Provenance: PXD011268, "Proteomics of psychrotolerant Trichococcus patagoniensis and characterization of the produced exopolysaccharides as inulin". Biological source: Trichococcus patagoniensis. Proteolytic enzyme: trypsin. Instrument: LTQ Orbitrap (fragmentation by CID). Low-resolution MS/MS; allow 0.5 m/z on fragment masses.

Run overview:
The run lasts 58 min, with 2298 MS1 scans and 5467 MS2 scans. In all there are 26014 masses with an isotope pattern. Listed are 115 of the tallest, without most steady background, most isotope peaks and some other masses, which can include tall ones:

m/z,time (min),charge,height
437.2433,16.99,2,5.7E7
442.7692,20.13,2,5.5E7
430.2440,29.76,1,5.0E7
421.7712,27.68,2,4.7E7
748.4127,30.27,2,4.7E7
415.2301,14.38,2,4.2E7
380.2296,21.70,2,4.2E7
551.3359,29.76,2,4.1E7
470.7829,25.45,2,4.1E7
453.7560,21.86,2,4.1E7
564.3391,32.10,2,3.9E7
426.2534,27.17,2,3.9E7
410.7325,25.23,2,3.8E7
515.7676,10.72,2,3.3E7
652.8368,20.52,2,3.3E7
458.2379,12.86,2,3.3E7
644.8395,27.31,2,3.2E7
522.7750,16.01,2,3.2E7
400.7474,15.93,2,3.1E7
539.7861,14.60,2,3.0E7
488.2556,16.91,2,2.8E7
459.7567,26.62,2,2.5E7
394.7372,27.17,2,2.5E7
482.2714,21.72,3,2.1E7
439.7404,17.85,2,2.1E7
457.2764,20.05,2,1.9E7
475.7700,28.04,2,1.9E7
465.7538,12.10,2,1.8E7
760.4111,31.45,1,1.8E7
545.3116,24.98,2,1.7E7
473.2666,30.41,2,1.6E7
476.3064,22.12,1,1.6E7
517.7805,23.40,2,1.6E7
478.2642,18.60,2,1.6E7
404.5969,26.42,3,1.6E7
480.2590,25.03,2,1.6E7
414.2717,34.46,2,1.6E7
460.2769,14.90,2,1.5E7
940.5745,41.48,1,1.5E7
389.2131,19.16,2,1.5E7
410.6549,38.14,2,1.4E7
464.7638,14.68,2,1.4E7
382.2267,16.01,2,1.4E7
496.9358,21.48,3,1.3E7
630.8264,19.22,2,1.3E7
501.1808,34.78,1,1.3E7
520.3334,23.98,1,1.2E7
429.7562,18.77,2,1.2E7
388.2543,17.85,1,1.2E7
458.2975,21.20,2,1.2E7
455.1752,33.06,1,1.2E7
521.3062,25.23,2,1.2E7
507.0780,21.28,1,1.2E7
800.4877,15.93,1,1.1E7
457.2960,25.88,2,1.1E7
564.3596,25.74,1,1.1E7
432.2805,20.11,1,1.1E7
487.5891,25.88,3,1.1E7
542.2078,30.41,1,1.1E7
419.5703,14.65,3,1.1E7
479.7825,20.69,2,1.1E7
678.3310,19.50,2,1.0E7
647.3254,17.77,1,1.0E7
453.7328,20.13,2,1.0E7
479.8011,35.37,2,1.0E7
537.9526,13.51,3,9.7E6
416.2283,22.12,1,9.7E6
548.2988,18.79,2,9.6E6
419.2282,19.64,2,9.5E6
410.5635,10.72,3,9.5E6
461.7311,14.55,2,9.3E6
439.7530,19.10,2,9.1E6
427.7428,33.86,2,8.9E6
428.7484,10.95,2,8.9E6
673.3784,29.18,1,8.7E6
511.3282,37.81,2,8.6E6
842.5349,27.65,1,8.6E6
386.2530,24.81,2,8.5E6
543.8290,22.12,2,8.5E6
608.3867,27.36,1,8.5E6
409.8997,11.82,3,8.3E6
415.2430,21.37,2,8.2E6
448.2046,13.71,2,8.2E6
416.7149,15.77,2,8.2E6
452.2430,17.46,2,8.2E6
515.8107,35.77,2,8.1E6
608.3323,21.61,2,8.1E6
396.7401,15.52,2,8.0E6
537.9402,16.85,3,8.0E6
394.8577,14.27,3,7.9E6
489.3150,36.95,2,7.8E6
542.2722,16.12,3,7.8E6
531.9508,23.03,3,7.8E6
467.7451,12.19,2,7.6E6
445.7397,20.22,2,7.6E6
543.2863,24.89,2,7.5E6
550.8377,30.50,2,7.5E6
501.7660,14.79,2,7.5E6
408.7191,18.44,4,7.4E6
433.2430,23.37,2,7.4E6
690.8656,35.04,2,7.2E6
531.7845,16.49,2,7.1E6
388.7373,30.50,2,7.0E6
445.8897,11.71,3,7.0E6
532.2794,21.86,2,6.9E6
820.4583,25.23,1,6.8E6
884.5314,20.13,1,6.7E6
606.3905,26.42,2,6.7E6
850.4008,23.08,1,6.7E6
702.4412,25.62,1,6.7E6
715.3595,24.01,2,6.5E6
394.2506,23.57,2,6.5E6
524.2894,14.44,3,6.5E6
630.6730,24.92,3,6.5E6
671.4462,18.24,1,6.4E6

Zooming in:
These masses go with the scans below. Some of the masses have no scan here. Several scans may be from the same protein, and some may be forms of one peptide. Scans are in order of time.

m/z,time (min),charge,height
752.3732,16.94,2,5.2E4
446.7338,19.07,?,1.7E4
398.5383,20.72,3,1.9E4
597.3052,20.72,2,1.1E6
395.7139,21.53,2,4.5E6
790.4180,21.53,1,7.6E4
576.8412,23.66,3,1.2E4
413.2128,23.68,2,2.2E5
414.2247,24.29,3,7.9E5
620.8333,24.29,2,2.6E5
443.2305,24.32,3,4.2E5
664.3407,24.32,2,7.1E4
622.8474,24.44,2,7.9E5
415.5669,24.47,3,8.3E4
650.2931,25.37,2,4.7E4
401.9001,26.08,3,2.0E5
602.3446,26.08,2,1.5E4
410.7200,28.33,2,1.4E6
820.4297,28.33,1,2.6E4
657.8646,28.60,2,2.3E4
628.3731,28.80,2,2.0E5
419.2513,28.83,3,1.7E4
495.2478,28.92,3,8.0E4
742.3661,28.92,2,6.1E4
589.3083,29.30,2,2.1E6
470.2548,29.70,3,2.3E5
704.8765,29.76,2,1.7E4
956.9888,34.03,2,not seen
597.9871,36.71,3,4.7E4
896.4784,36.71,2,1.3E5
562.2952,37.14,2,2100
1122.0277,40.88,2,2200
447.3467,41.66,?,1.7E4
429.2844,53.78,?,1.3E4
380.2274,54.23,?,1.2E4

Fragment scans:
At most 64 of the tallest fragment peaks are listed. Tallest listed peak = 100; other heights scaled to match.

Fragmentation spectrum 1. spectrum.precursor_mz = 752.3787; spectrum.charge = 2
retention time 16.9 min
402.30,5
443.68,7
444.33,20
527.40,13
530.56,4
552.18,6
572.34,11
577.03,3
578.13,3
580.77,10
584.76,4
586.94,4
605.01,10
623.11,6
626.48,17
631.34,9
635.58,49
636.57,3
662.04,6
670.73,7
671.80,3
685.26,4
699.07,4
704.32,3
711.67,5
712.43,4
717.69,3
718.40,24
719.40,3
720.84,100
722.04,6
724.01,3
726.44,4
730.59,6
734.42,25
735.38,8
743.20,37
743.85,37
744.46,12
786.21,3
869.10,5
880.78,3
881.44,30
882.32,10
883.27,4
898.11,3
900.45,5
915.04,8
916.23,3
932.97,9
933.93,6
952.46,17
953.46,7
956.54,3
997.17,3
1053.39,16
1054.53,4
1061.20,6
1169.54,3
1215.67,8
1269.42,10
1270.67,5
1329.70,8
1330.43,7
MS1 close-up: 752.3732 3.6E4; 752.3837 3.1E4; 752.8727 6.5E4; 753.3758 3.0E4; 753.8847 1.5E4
Peak annotations: y_3 +LNR at 402.30 | y_5 +TK at 631.34 | y_6 +S at 718.40 | y_7 +Y at 881.44 | y_8 +A at 952.46 | y_9 +T at 1053.39 | y_9^2 at 527.40 | y_10^2 +D at 584.76 | y_11 +T at 1269.42 | y_11^2 at 635.58 | b_5 at 552.18 | b_6 +A at 623.11 | b_7 +Y at 786.21 | b_11 at 1215.67 | b_12 +N at 1329.70 | y_11-H2O^2 at 626.48 | p-H2O^2 at 743.20 | y_6 M+1 at 719.40 | y_7 M+1 at 882.32 | y_8 M+1 at 953.46 | y_9 M+1 at 1054.53
ID: YATDTAYSTKLNR
Estimated probability: 0.99
Source protein: Peptidoglycan hydrolase (C8U37_109147, A0A2T5IKN3)

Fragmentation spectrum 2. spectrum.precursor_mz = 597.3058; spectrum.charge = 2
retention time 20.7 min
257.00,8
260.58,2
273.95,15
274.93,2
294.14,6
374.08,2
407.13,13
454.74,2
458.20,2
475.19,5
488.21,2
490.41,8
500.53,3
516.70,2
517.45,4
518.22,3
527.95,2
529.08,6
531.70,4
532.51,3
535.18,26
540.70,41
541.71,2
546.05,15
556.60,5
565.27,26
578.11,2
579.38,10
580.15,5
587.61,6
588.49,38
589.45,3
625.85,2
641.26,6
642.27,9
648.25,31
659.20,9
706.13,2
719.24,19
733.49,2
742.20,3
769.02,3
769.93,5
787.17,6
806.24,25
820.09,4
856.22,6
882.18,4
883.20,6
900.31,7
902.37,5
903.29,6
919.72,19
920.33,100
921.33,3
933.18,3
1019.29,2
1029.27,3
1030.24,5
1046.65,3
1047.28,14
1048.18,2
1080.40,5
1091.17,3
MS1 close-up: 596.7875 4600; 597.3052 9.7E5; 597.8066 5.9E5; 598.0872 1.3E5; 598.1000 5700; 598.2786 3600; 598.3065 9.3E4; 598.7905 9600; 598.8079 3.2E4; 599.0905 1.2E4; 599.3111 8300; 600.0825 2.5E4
Peak annotations: y_2 +M(+15.99)K at 294.14 | y_3 +L at 407.13 | y_4 +Q at 535.18 | y_5 +L at 648.25 | y_6 +A at 719.24 | y_7 +S at 806.24 | y_8 +N at 920.33 | y_9 +C(+57.02) at 1080.40 | y_9^2 at 540.70 | b_2 +IC(+57.02) at 273.95 | b_4 +NS at 475.19 | b_5 +A at 546.05 | b_6 +L at 659.20 | b_7 +Q at 787.17 | b_8 +L at 900.31 | b_9 +M(+15.99) at 1047.28 | y_8-H2O at 902.37 | y_8-NH3 at 903.29 | b_5-NH3 at 529.08 | b_6-H2O at 641.26 | b_6-NH3 at 642.27 | b_8-NH3 at 883.20 | b_9-H2O at 1029.27 | b_9-NH3 at 1030.24 | p-H2O^2 at 588.49 | y_8 M+1 at 921.33 | b_9 M+1 at 1048.18
ID: IC(+57.02)NSALQLM(+15.99)K
Estimated probability: 0.99
Source protein: Pyruvate carboxylase (C8U37_10548, A0A2T5IMW3)

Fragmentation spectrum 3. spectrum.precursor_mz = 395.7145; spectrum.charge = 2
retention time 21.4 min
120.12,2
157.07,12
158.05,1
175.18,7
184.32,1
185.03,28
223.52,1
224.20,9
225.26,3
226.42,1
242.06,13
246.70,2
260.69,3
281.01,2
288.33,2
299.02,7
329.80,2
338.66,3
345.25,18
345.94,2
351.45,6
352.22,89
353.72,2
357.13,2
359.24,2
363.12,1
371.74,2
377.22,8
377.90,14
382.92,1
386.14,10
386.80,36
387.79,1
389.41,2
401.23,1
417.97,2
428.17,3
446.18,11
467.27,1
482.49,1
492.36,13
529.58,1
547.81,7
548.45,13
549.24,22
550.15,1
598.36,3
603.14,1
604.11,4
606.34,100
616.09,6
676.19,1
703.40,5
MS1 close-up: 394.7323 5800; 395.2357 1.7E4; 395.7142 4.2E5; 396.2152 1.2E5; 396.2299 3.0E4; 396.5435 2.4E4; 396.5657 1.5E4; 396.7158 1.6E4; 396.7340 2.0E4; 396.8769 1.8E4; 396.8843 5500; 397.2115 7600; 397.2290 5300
Peak annotations: y_1 +R at 175.18 | y_2 +I at 288.33 | y_3 +G at 345.25 | y_4 +F at 492.36 | y_5 +G at 549.24 | y_6 +G at 606.34 | y_7 +P at 703.40 | y_7^2 at 352.22 | b_2 +SP at 185.03 | b_3 +G at 242.06 | b_4 +G at 299.02 | b_5 +F at 446.18 | b_7 +GI at 616.09 | b_3-H2O at 224.20 | b_4-H2O at 281.01 | b_5-H2O at 428.17 | b_7-H2O at 598.36 | a_2 or y_1-H2O at 157.07 | p-H2O^2 at 386.80 | immonium F at 120.12 | y_5 M+1 at 550.15
ID: SPGGFGIR
Estimated probability: 0.99
Source protein: Pyruvate carboxylase (C8U37_10548, A0A2T5IMW3)

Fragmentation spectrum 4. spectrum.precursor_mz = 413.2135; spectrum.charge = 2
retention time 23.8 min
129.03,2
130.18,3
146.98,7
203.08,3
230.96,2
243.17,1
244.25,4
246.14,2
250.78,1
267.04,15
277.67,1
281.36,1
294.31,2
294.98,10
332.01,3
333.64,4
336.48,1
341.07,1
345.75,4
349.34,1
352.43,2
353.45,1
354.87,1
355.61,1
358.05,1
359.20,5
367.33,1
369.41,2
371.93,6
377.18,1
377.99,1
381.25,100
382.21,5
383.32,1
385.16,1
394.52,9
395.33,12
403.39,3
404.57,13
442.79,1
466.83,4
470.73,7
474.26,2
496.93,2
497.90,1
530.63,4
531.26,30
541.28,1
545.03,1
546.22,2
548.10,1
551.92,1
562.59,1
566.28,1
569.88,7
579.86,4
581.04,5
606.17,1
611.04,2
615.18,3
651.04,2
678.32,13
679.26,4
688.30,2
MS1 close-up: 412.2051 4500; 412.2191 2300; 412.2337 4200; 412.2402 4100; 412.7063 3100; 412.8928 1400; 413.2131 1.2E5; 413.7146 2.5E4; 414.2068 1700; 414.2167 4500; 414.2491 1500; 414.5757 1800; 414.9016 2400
Peak annotations: y_1 +K at 146.98 | y_2 +V at 246.14 | y_3 +I at 359.20 | y_4 +D at 474.26 | y_5 +G at 531.26 | y_6 +F at 678.32 | b_2 +M(+15.99)F at 294.98 | b_6 at 679.26 | a_2 at 267.04
ID: M(+15.99)FGDIVK
Estimated probability: 0.99
Source protein: Pyruvate carboxylase (C8U37_10548, A0A2T5IMW3)

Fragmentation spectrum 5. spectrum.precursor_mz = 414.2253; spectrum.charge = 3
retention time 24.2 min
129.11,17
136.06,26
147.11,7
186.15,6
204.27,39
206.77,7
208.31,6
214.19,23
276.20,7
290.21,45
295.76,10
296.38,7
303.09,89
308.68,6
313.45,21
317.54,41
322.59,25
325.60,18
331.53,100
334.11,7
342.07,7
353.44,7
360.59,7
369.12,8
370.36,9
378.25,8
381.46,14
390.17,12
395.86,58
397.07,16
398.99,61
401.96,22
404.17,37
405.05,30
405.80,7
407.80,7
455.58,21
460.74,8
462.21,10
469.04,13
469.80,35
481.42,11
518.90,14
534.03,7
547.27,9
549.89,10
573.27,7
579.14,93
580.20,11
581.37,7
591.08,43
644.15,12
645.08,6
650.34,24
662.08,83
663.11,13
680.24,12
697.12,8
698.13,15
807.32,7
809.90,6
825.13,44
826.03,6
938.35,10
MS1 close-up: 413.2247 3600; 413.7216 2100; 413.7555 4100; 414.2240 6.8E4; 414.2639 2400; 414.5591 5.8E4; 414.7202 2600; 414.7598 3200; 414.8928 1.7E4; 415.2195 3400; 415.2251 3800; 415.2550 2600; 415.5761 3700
Peak annotations: y_1 +K at 147.11 | y_3 +VG at 303.09 | y_5 +YL at 579.14 | y_5^2 at 290.21 | y_6 +A at 650.34 | y_6^2 at 325.60 | y_7^2 +E at 390.17 | y_10^2 +KAD at 547.27 | b_4 at 462.21 | b_5 +E at 591.08 | b_6 +A at 662.08 | b_6^2 at 331.53 | b_7 +Y at 825.13 | b_8 +L at 938.35 | b_8^2 at 469.80 | b_9^2 +V at 518.90 | b_6-H2O at 644.15 | b_6-H2O^2 at 322.59 | b_7-H2O^2 at 404.17 | b_8-H2O^2 at 460.74 | immonium Y at 136.06 | y_5 M+1 at 580.20 | b_6 M+1 at 663.11 | b_7 M+1 at 826.03
ID: FKADEAYLVGK
Estimated probability: 0.99
Source protein: Pyruvate carboxylase (C8U37_10548, A0A2T5IMW3)

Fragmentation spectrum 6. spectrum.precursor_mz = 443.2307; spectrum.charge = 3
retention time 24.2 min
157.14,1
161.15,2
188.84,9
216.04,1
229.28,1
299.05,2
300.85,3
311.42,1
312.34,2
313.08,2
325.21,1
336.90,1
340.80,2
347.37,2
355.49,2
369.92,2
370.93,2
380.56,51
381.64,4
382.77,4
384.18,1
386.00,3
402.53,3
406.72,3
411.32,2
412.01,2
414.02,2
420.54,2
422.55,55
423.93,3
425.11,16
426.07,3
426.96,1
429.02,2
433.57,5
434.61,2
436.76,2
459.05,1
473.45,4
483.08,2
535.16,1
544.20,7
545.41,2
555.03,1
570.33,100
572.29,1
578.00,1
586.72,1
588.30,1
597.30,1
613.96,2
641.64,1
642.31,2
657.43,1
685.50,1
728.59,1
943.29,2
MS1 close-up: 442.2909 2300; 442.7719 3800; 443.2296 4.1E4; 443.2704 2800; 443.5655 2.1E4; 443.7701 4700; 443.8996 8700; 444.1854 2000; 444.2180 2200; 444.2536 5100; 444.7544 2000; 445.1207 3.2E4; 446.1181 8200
Peak annotations: y_10^2 at 570.33 | y_10^3 at 380.56 | y_11^2 +S at 613.96 | b_2 +TS at 188.84 | a_2 at 161.15
ID: TSPVNGALEFHR
Estimated probability: 0.98
Source protein: Peptidoglycan hydrolase (C8U37_109147, A0A2T5IKN3)

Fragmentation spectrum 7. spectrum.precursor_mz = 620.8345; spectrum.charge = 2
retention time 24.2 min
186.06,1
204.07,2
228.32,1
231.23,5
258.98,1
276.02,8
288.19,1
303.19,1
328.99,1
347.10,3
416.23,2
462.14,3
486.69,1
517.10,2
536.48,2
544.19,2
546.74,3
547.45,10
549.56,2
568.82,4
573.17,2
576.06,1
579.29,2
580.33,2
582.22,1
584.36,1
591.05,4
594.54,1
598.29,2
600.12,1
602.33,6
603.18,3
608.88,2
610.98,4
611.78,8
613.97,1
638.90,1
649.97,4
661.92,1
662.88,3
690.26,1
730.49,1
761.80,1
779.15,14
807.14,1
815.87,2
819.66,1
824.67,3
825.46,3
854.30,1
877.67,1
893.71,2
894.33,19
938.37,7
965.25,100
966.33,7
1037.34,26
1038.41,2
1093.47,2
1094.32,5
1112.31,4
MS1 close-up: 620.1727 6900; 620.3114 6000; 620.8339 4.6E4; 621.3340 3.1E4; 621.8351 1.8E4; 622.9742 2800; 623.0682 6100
Same neutral mass as scan 5, at another charge and at about the same time. The peaks in common include that scan's b_4, b_5, b_7, b_8, y_5 and y_10^2.
Peak annotations: y_4 at 416.23 | y_5 +Y at 579.29 | y_7 +EA at 779.15 | y_8 +D at 894.33 | y_9 +A at 965.25 | y_10^2 +K at 547.45 | b_2 +FK at 276.02 | b_3 +A at 347.10 | b_4 +D at 462.14 | b_5 +E at 591.05 | b_7 +AY at 825.46 | b_8 +L at 938.37 | b_9 +V at 1037.34 | b_10 +G at 1094.32 | p-H2O^2 at 611.78 | y_9 M+1 at 966.33 | b_9 M+1 at 1038.41
ID: FKADEAYLVGK
Estimated probability: 0.99
Source protein: Pyruvate carboxylase (C8U37_10548, A0A2T5IMW3)

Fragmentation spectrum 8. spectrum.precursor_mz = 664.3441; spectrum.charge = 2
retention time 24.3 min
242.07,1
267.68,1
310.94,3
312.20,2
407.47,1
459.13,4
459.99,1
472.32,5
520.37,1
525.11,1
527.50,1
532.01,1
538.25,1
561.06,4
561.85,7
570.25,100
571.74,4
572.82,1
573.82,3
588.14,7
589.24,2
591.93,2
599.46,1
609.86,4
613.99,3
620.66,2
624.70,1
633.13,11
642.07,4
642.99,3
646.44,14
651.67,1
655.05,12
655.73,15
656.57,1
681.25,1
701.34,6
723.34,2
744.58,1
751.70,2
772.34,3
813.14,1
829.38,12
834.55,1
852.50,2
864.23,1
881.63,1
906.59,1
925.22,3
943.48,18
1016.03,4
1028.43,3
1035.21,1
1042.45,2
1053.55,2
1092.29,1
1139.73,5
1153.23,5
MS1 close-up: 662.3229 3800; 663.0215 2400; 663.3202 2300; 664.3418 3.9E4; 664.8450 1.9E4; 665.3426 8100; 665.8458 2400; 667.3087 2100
Peak annotations: y_2 +HR at 312.20 | y_3 +F at 459.13 | y_4 +E at 588.14 | y_5 +L at 701.34 | y_6 +A at 772.34 | y_7 +G at 829.38 | y_8 +N at 943.48 | y_8^2 at 472.32 | y_9 +V at 1042.45 | y_10 +P at 1139.73 | y_10^2 at 570.25 | y_11^2 +S at 613.99 | p-H2O^2 at 655.05 | y_3 M+1 at 459.99 | y_4 M+1 at 589.24
ID: TSPVNGALEFHR
Estimated probability: 0.99
Source protein: Peptidoglycan hydrolase (C8U37_109147, A0A2T5IKN3)

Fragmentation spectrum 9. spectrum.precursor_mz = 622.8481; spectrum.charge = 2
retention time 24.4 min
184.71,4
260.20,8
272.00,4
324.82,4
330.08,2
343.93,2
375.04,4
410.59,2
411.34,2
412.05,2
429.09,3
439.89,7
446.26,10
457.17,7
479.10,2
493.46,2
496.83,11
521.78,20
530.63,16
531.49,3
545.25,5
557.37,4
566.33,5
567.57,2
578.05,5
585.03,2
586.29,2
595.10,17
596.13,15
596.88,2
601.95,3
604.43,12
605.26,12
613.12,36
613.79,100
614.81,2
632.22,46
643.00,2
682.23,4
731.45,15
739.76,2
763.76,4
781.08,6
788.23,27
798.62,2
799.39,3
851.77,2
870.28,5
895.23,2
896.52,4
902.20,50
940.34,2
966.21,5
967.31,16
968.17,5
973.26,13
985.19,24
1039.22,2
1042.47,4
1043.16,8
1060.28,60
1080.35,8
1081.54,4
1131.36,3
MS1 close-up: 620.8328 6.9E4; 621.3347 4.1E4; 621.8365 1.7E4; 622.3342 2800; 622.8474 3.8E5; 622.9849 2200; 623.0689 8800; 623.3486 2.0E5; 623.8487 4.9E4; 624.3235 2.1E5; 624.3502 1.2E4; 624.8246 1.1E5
Peak annotations: y_2 +LK at 260.20 | y_3 +D at 375.04 | y_4 +A at 446.26 | y_5 +V at 545.25 | y_6 +S at 632.22 | y_7 +V at 731.45 | y_8 +G at 788.23 | y_9 +N at 902.20 | y_10 +A at 973.26 | y_11 +S at 1060.28 | y_11^2 at 530.63 | y_12 +A at 1131.36 | y_12^2 at 566.33 | b_3 +IAS at 272.00 | b_5 +AN at 457.17 | b_7 +GV at 613.12 | b_9 +SV at 799.39 | b_10 +A at 870.28 | b_11 +D at 985.19 | y_11-H2O at 1042.47 | y_11-H2O^2 at 521.78 | b_7-H2O at 595.10 | b_8-H2O at 682.23 | b_11-H2O at 967.31 | b_12-H2O at 1080.35 | p-H2O^2 at 613.79
ID: IASANGVSVADLK
Estimated probability: 0.99
Source protein: Peptidoglycan hydrolase (C8U37_109147, A0A2T5IKN3)

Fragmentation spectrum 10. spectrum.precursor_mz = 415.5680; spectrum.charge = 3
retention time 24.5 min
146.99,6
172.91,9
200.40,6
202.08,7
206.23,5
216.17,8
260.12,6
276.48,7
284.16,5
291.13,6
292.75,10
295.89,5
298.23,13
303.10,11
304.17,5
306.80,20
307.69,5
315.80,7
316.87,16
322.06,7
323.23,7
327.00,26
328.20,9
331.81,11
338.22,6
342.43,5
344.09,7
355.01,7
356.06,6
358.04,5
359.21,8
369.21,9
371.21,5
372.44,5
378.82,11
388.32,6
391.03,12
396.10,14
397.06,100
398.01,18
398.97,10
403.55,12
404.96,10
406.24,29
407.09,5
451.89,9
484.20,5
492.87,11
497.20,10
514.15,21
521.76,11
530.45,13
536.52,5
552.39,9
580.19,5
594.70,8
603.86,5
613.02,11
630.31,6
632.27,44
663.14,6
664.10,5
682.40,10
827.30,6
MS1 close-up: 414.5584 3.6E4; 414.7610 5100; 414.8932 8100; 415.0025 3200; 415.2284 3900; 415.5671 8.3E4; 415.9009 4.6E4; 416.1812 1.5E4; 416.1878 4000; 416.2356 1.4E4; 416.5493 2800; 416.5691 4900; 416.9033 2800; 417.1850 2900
Peak annotations: y_1 +K at 146.99 | y_2 +L at 260.12 | y_6 at 632.27 | y_6^2 at 316.87 | y_9^2 +NGV at 451.89 | b_6 at 514.15 | b_7-H2O^2 at 298.23
ID: IASANGVSVADLK
Estimated probability: 0.98
Source protein: Peptidoglycan hydrolase (C8U37_109147, A0A2T5IKN3)

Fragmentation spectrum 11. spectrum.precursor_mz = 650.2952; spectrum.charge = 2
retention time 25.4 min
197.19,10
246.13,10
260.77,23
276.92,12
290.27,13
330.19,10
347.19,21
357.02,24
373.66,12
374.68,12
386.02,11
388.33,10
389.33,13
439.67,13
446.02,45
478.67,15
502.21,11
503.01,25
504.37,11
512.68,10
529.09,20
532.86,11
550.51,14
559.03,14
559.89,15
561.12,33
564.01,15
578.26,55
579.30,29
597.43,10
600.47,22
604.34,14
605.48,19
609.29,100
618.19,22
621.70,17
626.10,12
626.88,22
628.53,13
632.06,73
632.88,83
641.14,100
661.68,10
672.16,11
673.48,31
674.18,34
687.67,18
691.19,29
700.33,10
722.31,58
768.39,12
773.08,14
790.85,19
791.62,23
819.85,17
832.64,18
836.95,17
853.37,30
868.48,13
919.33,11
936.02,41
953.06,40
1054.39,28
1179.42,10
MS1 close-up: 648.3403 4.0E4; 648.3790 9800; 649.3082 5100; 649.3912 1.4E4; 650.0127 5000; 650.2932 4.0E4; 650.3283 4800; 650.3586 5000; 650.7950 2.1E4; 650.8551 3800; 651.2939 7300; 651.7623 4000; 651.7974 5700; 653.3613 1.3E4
Peak annotations: y_2 +DR at 290.27 | y_3 +G at 347.19 | y_4 +V at 446.02 | y_5 +Y at 609.29 | y_6 +I at 722.31 | y_7 +M at 853.37 | y_9 +SN at 1054.39 | b_2 +MN at 246.13 | b_5 +SNM at 578.26 | b_6 +I at 691.19 | b_5-NH3 at 561.12 | b_6-NH3 at 674.18 | p-H2O^2 at 641.14
ID: MNSNMIYVGDR
Estimated probability: 0.99
Source protein: Peptidoglycan hydrolase (C8U37_109147, A0A2T5IKN3)

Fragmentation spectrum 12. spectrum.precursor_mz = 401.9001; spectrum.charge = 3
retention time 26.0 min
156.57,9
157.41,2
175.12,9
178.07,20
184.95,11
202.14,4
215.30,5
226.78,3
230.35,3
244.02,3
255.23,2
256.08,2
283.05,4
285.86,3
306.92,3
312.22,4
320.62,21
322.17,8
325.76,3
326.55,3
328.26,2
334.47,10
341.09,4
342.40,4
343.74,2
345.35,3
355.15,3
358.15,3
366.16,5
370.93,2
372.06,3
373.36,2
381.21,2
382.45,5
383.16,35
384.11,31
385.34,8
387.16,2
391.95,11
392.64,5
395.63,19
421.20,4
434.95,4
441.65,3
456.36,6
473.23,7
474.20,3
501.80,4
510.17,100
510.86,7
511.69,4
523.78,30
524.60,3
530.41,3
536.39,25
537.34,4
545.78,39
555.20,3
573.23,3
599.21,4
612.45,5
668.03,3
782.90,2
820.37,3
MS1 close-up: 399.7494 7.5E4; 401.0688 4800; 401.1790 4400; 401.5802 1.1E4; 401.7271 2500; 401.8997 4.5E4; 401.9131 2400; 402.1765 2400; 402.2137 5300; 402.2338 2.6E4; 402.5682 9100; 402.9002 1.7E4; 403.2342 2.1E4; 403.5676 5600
Peak annotations: y_1 +R at 175.12 | y_2 +F at 322.17 | y_3 +V at 421.20 | y_4 +D at 536.39 | y_7 +NGI at 820.37 | y_9^2 +AK at 510.17 | y_10^2 +A at 545.78 | b_2 +LA at 184.95 | b_6 at 555.20 | b_8-H2O^2 at 383.16 | b_7^2 or y_9-H2O^3 at 334.47
ID: LAAKNGIDVFR
Estimated probability: 0.99
Source protein: Pyruvate carboxylase (C8U37_10548, A0A2T5IMW3)

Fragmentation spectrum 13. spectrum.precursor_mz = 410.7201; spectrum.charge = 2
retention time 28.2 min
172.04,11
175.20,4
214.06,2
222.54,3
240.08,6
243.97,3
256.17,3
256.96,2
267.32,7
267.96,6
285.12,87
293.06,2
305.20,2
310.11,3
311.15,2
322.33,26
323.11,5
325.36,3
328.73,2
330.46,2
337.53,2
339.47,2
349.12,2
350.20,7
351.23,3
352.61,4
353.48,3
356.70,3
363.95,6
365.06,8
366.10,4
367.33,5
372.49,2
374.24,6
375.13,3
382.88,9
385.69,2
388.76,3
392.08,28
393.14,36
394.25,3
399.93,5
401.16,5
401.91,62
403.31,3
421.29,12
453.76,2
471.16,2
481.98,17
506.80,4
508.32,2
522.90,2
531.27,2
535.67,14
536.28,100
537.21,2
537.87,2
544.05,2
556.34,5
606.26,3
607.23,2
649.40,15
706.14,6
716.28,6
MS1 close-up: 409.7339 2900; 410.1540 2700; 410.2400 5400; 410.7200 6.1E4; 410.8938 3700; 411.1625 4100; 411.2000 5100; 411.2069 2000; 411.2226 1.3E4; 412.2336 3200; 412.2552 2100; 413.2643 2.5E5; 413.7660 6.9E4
Compared with scan 12, the neutral mass is about 383.25 Da lighter. Shared peaks include scan 12's y_1, y_2, y_3 and y_4. Shifted by that mass: scan 12's b_6 to 172.04 (b_2 here).
Peak annotations: y_1 +R at 175.20 | y_2 +F at 322.33 | y_3 +V at 421.29 | y_4 +D at 536.28 | y_5 +I at 649.40 | b_2 +NG at 172.04 | b_3 +I at 285.12 | p-H2O^2 at 401.91 | y_4 M+1 at 537.21
ID: NGIDVFR
Estimated probability: 0.99
Source protein: Pyruvate carboxylase (C8U37_10548, A0A2T5IMW3)

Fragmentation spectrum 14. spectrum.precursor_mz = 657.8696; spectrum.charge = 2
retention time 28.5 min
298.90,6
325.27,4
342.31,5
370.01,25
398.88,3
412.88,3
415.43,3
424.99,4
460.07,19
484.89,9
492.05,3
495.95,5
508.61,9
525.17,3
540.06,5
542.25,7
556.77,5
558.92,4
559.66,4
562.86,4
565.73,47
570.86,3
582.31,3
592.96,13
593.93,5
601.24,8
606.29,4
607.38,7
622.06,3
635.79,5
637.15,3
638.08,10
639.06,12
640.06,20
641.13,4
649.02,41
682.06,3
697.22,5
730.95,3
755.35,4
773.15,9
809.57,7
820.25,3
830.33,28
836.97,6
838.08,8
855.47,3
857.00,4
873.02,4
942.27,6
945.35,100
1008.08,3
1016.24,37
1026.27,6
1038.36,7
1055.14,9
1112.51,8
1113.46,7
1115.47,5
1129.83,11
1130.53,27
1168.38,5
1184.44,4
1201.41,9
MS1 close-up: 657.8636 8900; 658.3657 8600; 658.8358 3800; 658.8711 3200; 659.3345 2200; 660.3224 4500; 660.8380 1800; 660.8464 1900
Peak annotations: y_4 at 460.07 | y_7 +LTV at 773.15 | y_8 +G at 830.33 | y_9 +N(+0.98) at 945.35 | y_10 +A at 1016.24 | y_10^2 at 508.61 | y_11 +N at 1130.53 | y_11^2 at 565.73 | y_12 +A at 1201.41 | y_12^2 at 601.24 | b_3 +IAN at 298.90 | b_4 +A at 370.01 | b_5 +N(+0.98) at 484.89 | b_11 at 1055.14 | b_12 +L at 1168.38 | y_7-H2O at 755.35 | y_11-H2O at 1112.51 | y_12-NH3 at 1184.44 | b_6-NH3 at 525.17 | b_7-H2O at 637.15 | b_7-NH3 at 638.08 | b_9-NH3 at 838.08 | b_11-NH3 at 1038.36 | p-H2O^2 at 649.02
ID: IANAN(+0.98)GLTVAELK
Estimated probability: 0.99
Source protein: Peptidoglycan hydrolase (C8U37_109147, A0A2T5IKN3)

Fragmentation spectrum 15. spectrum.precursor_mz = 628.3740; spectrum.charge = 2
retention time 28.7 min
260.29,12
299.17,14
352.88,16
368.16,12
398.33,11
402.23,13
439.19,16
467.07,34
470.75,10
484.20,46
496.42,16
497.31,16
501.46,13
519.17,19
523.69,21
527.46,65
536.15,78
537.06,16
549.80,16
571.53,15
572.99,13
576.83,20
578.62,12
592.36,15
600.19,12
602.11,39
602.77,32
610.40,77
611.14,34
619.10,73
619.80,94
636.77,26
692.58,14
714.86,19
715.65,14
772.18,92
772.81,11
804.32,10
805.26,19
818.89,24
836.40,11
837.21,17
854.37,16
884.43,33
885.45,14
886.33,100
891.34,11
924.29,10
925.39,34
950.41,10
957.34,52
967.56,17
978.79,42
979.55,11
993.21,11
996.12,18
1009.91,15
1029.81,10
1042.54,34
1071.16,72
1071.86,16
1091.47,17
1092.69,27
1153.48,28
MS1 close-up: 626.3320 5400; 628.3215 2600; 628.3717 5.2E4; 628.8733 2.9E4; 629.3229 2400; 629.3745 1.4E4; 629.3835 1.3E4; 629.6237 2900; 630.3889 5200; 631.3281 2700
Peak annotations: y_4 at 402.23 | y_6 +TV at 602.11 | y_8 +GL at 772.18 | y_9 +N at 886.33 | y_10 +A at 957.34 | y_11 +N at 1071.16 | y_11^2 at 536.15 | b_3 +LAN at 299.17 | b_5 +AN at 484.20 | b_9 at 854.37 | b_10 +A at 925.39 | b_4-NH3 at 352.88 | b_5-NH3 at 467.07 | b_9-H2O at 836.40 | b_9-NH3 at 837.21 | b_12-H2O at 1091.47 | p-H2O^2 at 619.10
ID: LANANGLTVAALK
Estimated probability: 0.99
Source protein: Peptidoglycan hydrolase (C8U37_109147, A0A2T5IKN3)

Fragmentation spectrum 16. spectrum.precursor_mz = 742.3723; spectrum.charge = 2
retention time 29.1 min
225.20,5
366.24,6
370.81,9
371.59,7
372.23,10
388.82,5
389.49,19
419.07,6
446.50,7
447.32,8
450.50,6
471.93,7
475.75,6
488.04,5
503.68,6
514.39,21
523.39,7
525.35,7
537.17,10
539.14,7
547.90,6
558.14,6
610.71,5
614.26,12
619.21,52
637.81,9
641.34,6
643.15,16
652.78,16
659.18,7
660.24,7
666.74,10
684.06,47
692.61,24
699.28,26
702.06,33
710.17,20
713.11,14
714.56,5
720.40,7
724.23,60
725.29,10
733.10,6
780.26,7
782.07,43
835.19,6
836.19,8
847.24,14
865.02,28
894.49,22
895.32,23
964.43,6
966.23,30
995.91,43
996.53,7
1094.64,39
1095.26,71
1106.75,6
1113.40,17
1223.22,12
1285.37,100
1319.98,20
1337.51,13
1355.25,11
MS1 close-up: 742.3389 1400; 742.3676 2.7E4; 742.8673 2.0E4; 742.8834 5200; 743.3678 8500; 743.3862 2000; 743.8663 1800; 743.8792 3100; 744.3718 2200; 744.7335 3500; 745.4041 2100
Peak annotations: y_3 +QNK at 388.82 | y_4 +V at 488.04 | y_5 +M at 619.21 | y_6 +Y at 782.07 | y_7 +L at 895.32 | y_8 +A at 966.23 | y_9 +M(+15.99) at 1113.40 | y_11 +GD at 1285.37 | y_11^2 at 643.15 | y_12^2 +V at 692.61 | b_4 at 370.81 | b_7 +M(+15.99)AL at 702.06 | b_8 +Y at 865.02 | b_10 +MV at 1095.26 | b_11 +Q at 1223.22 | b_12 +N at 1337.51 | b_7-H2O at 684.06 | b_8-H2O at 847.24 | p-H2O^2 at 733.10
ID: VVGDM(+15.99)ALYMVQNK
Estimated probability: 0.99
Source protein: Pyruvate carboxylase (C8U37_10548, A0A2T5IMW3)

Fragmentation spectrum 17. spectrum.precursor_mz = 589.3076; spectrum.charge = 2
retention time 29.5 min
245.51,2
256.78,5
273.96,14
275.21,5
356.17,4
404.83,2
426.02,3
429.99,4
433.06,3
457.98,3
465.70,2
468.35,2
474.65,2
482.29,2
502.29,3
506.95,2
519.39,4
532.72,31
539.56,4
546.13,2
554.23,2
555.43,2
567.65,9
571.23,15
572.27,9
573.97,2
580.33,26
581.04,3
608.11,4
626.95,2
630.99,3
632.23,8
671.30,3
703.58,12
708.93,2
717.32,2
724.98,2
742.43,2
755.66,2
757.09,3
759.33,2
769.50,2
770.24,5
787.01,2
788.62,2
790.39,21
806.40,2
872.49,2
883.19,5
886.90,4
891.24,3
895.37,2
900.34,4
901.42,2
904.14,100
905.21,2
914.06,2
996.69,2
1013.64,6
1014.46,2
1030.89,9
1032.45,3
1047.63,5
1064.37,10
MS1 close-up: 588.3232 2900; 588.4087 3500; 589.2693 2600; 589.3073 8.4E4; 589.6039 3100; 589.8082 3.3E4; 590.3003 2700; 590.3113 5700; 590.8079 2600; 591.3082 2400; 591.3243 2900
Against scan 2, the neutral mass is about 16.00 Da lighter. Shared peaks include scan 2's b_2, b_5 and b_8. Shifted by that mass: that scan's y_5 to 632.23, y_6 to 703.58, y_7 to 790.39, y_8 to 904.14, y_9 to 1064.37.
Peak annotations: y_5 at 632.23 | y_6 +A at 703.58 | y_7 +S at 790.39 | y_8 +N at 904.14 | y_9 +C(+57.02) at 1064.37 | y_9^2 at 532.72 | b_2 +IC(+57.02) at 273.96 | b_5 +NSA at 546.13 | b_8 +LQL at 900.34 | b_4-NH3 at 457.98 | b_7-NH3 at 770.24 | p-H2O^2 at 580.33 | b_8 M+1 at 901.42 | y_8 M+1 at 905.21
ID: IC(+57.02)NSALQLMK
Estimated probability: 0.99
Source protein: Pyruvate carboxylase (C8U37_10548, A0A2T5IMW3)

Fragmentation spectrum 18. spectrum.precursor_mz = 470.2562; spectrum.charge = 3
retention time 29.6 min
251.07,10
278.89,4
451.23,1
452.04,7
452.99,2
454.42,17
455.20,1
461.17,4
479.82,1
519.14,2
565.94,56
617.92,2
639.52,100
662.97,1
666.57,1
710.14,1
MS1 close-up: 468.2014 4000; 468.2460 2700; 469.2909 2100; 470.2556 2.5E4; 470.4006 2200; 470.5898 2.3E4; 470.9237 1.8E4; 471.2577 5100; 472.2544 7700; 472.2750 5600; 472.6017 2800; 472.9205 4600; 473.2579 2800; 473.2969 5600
Peak annotations: y_11^2 at 565.94 | y_12^2 +F at 639.52 | b_2 +MF at 278.89 | a_2 at 251.07
ID: MFGDIVKVTPSSK
Estimated probability: 0.99
Source protein: Pyruvate carboxylase (C8U37_10548, A0A2T5IMW3)

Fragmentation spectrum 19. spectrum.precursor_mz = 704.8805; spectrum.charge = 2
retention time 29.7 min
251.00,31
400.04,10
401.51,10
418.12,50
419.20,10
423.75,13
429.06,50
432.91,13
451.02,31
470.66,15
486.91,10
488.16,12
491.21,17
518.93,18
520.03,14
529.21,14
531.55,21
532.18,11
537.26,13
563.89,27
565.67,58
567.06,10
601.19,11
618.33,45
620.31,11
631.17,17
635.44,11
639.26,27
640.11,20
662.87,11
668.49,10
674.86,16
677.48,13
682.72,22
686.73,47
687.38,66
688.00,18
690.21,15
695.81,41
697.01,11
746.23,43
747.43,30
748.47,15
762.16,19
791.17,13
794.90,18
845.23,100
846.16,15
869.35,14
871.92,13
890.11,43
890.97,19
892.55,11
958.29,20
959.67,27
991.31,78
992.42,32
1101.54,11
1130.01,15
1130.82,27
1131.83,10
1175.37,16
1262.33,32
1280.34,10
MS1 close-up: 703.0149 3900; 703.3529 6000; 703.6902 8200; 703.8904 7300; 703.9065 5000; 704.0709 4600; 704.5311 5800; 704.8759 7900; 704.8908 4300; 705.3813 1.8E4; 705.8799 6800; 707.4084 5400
Peak annotations: y_4 at 418.12 | y_5 +T at 518.93 | y_6 +V at 618.33 | y_7 +K at 746.23 | y_8 +V at 845.23 | y_9 +I at 958.29 | y_10^2 +D at 537.26 | y_11^2 +G at 565.67 | y_12^2 +F at 639.26 | b_4 at 451.02 | b_5 +I at 563.89 | b_7 +VK at 791.17 | b_8 +V at 890.11 | b_9 +T at 991.31 | b_11 +PS at 1175.37 | b_12 +S at 1262.33 | y_4-H2O at 400.04 | y_6-NH3 at 601.19 | b_4-H2O at 432.91 | a_2 at 251.00 | p-H2O^2 at 695.81 | y_4 M+1 at 419.20 | y_8 M+1 at 846.16 | b_8 M+1 at 890.97 | b_9 M+1 at 992.42
ID: MFGDIVKVTPSSK
Estimated probability: 0.99
Source protein: Pyruvate carboxylase (C8U37_10548, A0A2T5IMW3)

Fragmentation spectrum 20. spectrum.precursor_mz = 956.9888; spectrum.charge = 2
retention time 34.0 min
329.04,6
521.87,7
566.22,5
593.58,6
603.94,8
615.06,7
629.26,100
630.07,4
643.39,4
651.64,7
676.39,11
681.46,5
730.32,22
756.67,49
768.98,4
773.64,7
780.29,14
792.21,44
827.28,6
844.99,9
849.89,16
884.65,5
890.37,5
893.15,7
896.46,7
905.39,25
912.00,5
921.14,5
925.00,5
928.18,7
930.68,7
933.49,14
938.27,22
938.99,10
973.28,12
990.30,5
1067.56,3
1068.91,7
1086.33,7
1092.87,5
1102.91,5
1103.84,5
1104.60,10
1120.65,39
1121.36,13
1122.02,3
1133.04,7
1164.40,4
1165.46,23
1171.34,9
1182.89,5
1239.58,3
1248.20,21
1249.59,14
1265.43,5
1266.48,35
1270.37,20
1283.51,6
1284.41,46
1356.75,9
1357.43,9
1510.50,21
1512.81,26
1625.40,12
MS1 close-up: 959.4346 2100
Peak annotations: y_6 at 629.26 | y_7 +Y at 792.21 | y_8 +I at 905.39 | y_11 +SDY at 1270.37 | y_12 +S at 1357.43 | y_15^2 +NNL at 849.89 | b_7 at 730.32 | b_8 +D at 844.99 | b_10 +YI at 1121.36 | b_11 +Y at 1284.41 | y_10-H2O at 1165.46 | b_8-H2O at 827.28 | b_9-H2O at 990.30 | b_11-H2O at 1266.48 | a_6 at 615.06 | y_6 M+1 at 630.07
ID: TLNNLSSDYIYPGQSLK
Estimated probability: 0.99
Source protein: Peptidoglycan hydrolase (C8U37_109147, A0A2T5IKN3)

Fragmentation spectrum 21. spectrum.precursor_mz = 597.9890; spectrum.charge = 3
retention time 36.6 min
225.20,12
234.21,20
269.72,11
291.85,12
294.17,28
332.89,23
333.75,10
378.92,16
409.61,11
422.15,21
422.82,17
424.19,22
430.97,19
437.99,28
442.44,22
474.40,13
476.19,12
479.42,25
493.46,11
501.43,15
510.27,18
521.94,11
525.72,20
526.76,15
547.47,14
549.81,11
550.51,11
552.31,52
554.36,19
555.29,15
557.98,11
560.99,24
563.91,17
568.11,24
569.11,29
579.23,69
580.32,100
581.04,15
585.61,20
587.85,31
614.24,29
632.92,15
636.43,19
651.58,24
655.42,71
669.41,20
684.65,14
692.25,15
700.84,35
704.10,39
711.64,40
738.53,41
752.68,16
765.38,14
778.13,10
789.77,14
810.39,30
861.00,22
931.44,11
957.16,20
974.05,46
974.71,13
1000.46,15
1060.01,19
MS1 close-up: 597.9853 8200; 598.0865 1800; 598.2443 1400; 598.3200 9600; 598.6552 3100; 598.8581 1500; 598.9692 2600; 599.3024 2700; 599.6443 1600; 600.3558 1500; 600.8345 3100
Peak annotations: y_5 at 557.98 | y_6 +P at 655.42 | y_7^2 +Y at 409.61 | y_9^2 +AI at 501.43 | y_15^2 at 810.39 | b_6 at 587.85 | b_9 +SDA at 861.00 | b_9^2 at 430.97 | b_10 +I at 974.05 | b_11^2 +Y at 569.11
ID: TANSLTSDAIYPGQILK
Estimated probability: 0.90
Source protein: Peptidoglycan hydrolase (C8U37_109147, A0A2T5IKN3)

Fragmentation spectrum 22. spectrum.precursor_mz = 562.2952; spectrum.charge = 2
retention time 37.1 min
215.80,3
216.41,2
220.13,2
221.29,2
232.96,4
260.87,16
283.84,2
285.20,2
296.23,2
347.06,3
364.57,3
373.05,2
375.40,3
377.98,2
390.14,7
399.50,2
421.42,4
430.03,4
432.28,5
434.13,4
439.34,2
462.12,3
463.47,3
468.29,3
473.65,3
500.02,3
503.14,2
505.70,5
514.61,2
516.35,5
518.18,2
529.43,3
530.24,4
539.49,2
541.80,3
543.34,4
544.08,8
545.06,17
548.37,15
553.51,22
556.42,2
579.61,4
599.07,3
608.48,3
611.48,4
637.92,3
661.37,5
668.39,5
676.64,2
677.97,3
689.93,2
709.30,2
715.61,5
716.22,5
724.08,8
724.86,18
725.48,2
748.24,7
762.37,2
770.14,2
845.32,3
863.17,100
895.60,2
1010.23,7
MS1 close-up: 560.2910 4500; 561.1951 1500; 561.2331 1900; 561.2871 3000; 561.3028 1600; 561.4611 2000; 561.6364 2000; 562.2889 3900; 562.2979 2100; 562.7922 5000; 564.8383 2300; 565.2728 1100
Peak annotations: y_3 +WTK at 434.13 | y_4 +N at 548.37 | y_5 +L at 661.37 | y_6 +S at 748.24 | y_7 +D at 863.17 | y_8 +F at 1010.23 | b_2 +IF at 260.87 | y_7-H2O at 845.32 | a_2 at 232.96
ID: IFDSLNWTK
Estimated probability: 0.99
Source protein: Pyruvate carboxylase (C8U37_10548, A0A2T5IMW3)

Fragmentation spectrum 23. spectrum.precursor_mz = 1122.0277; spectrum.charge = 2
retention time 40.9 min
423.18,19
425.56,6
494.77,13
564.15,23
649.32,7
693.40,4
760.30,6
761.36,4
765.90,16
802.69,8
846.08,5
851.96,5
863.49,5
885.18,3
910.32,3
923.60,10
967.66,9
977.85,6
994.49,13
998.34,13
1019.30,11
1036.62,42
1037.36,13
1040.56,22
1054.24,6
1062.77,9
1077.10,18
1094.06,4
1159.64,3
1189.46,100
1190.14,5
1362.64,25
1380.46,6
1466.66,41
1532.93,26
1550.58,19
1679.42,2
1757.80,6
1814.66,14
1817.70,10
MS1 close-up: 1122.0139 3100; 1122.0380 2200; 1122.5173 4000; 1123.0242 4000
Peak annotations: y_4 at 564.15 | y_5 +E at 693.40 | y_10 at 1189.46 | y_12 +NY at 1466.66 | y_14 +YQ at 1757.80 | y_15 +G at 1814.66 | b_7 at 649.32 | b_10 +QNY at 1054.24 | b_13 +PDN at 1380.46 | b_15 +GL at 1550.58 | b_16 +E at 1679.42 | b_8-NH3 at 760.30 | b_10-NH3 at 1037.36 | b_13-H2O at 1362.64 | b_8-NH3 M+1 at 761.36
ID: GSNAVGYQNYPDNGLEEFIR
Estimated probability: 0.90
Source protein: Pyruvate carboxylase (C8U37_10548, A0A2T5IMW3)

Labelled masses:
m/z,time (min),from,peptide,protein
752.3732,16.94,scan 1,YATDTAYSTKLNR,Peptidoglycan hydrolase (A0A2T5IKN3)
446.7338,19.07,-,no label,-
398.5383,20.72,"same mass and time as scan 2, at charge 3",IC(+57.02)NSALQLM(+15.99)K,Pyruvate carboxylase (A0A2T5IMW3)
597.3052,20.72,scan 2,IC(+57.02)NSALQLM(+15.99)K,Pyruvate carboxylase (A0A2T5IMW3)
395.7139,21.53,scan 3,SPGGFGIR,Pyruvate carboxylase (A0A2T5IMW3)
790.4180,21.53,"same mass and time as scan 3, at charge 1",SPGGFGIR,Pyruvate carboxylase (A0A2T5IMW3)
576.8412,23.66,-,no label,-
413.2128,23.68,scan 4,M(+15.99)FGDIVK,Pyruvate carboxylase (A0A2T5IMW3)
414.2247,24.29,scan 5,FKADEAYLVGK,Pyruvate carboxylase (A0A2T5IMW3)
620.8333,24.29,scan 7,FKADEAYLVGK,Pyruvate carboxylase (A0A2T5IMW3)
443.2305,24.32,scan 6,TSPVNGALEFHR,Peptidoglycan hydrolase (A0A2T5IKN3)
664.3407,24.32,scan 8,TSPVNGALEFHR,Peptidoglycan hydrolase (A0A2T5IKN3)
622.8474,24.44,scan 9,IASANGVSVADLK,Peptidoglycan hydrolase (A0A2T5IKN3)
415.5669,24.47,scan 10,IASANGVSVADLK,Peptidoglycan hydrolase (A0A2T5IKN3)
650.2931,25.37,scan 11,MNSNMIYVGDR,Peptidoglycan hydrolase (A0A2T5IKN3)
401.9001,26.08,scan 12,LAAKNGIDVFR,Pyruvate carboxylase (A0A2T5IMW3)
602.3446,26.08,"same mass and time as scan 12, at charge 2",LAAKNGIDVFR,Pyruvate carboxylase (A0A2T5IMW3)
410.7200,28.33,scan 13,NGIDVFR,Pyruvate carboxylase (A0A2T5IMW3)
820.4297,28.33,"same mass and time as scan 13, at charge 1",NGIDVFR,Pyruvate carboxylase (A0A2T5IMW3)
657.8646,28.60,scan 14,IANAN(+0.98)GLTVAELK,Peptidoglycan hydrolase (A0A2T5IKN3)
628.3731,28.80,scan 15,LANANGLTVAALK,Peptidoglycan hydrolase (A0A2T5IKN3)
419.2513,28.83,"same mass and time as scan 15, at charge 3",LANANGLTVAALK,Peptidoglycan hydrolase (A0A2T5IKN3)
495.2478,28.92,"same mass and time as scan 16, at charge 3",VVGDM(+15.99)ALYMVQNK,Pyruvate carboxylase (A0A2T5IMW3)
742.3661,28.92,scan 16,VVGDM(+15.99)ALYMVQNK,Pyruvate carboxylase (A0A2T5IMW3)
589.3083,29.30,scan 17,IC(+57.02)NSALQLMK,Pyruvate carboxylase (A0A2T5IMW3)
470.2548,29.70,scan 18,MFGDIVKVTPSSK,Pyruvate carboxylase (A0A2T5IMW3)
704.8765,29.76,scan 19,MFGDIVKVTPSSK,Pyruvate carboxylase (A0A2T5IMW3)
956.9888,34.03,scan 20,TLNNLSSDYIYPGQSLK,Peptidoglycan hydrolase (A0A2T5IKN3)
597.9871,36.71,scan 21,TANSLTSDAIYPGQILK,Peptidoglycan hydrolase (A0A2T5IKN3)
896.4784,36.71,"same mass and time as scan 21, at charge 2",TANSLTSDAIYPGQILK,Peptidoglycan hydrolase (A0A2T5IKN3)
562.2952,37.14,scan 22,IFDSLNWTK,Pyruvate carboxylase (A0A2T5IMW3)
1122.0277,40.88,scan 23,GSNAVGYQNYPDNGLEEFIR,Pyruvate carboxylase (A0A2T5IMW3)
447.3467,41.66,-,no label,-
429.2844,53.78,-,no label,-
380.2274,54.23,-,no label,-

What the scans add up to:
- Scans 1, 6, 8, 9, 10, 11, 14, 15, 20 and 21: 8 peptides of Peptidoglycan hydrolase (C8U37_109147, A0A2T5IKN3). These scans cover residues 199-211, 328-338, 467-483, 523-534, 667-679, 801-813, 882-898 and 941-953 of its 1036 residues.
- Scans 2, 3, 4, 5, 7, 12, 13, 16, 17, 18, 19, 22 and 23: 10 peptides of Pyruvate carboxylase (C8U37_10548, A0A2T5IMW3). These scans cover residues 42-52, 255-264, 364-371, 611-650 and 863-888 of its 1143 residues.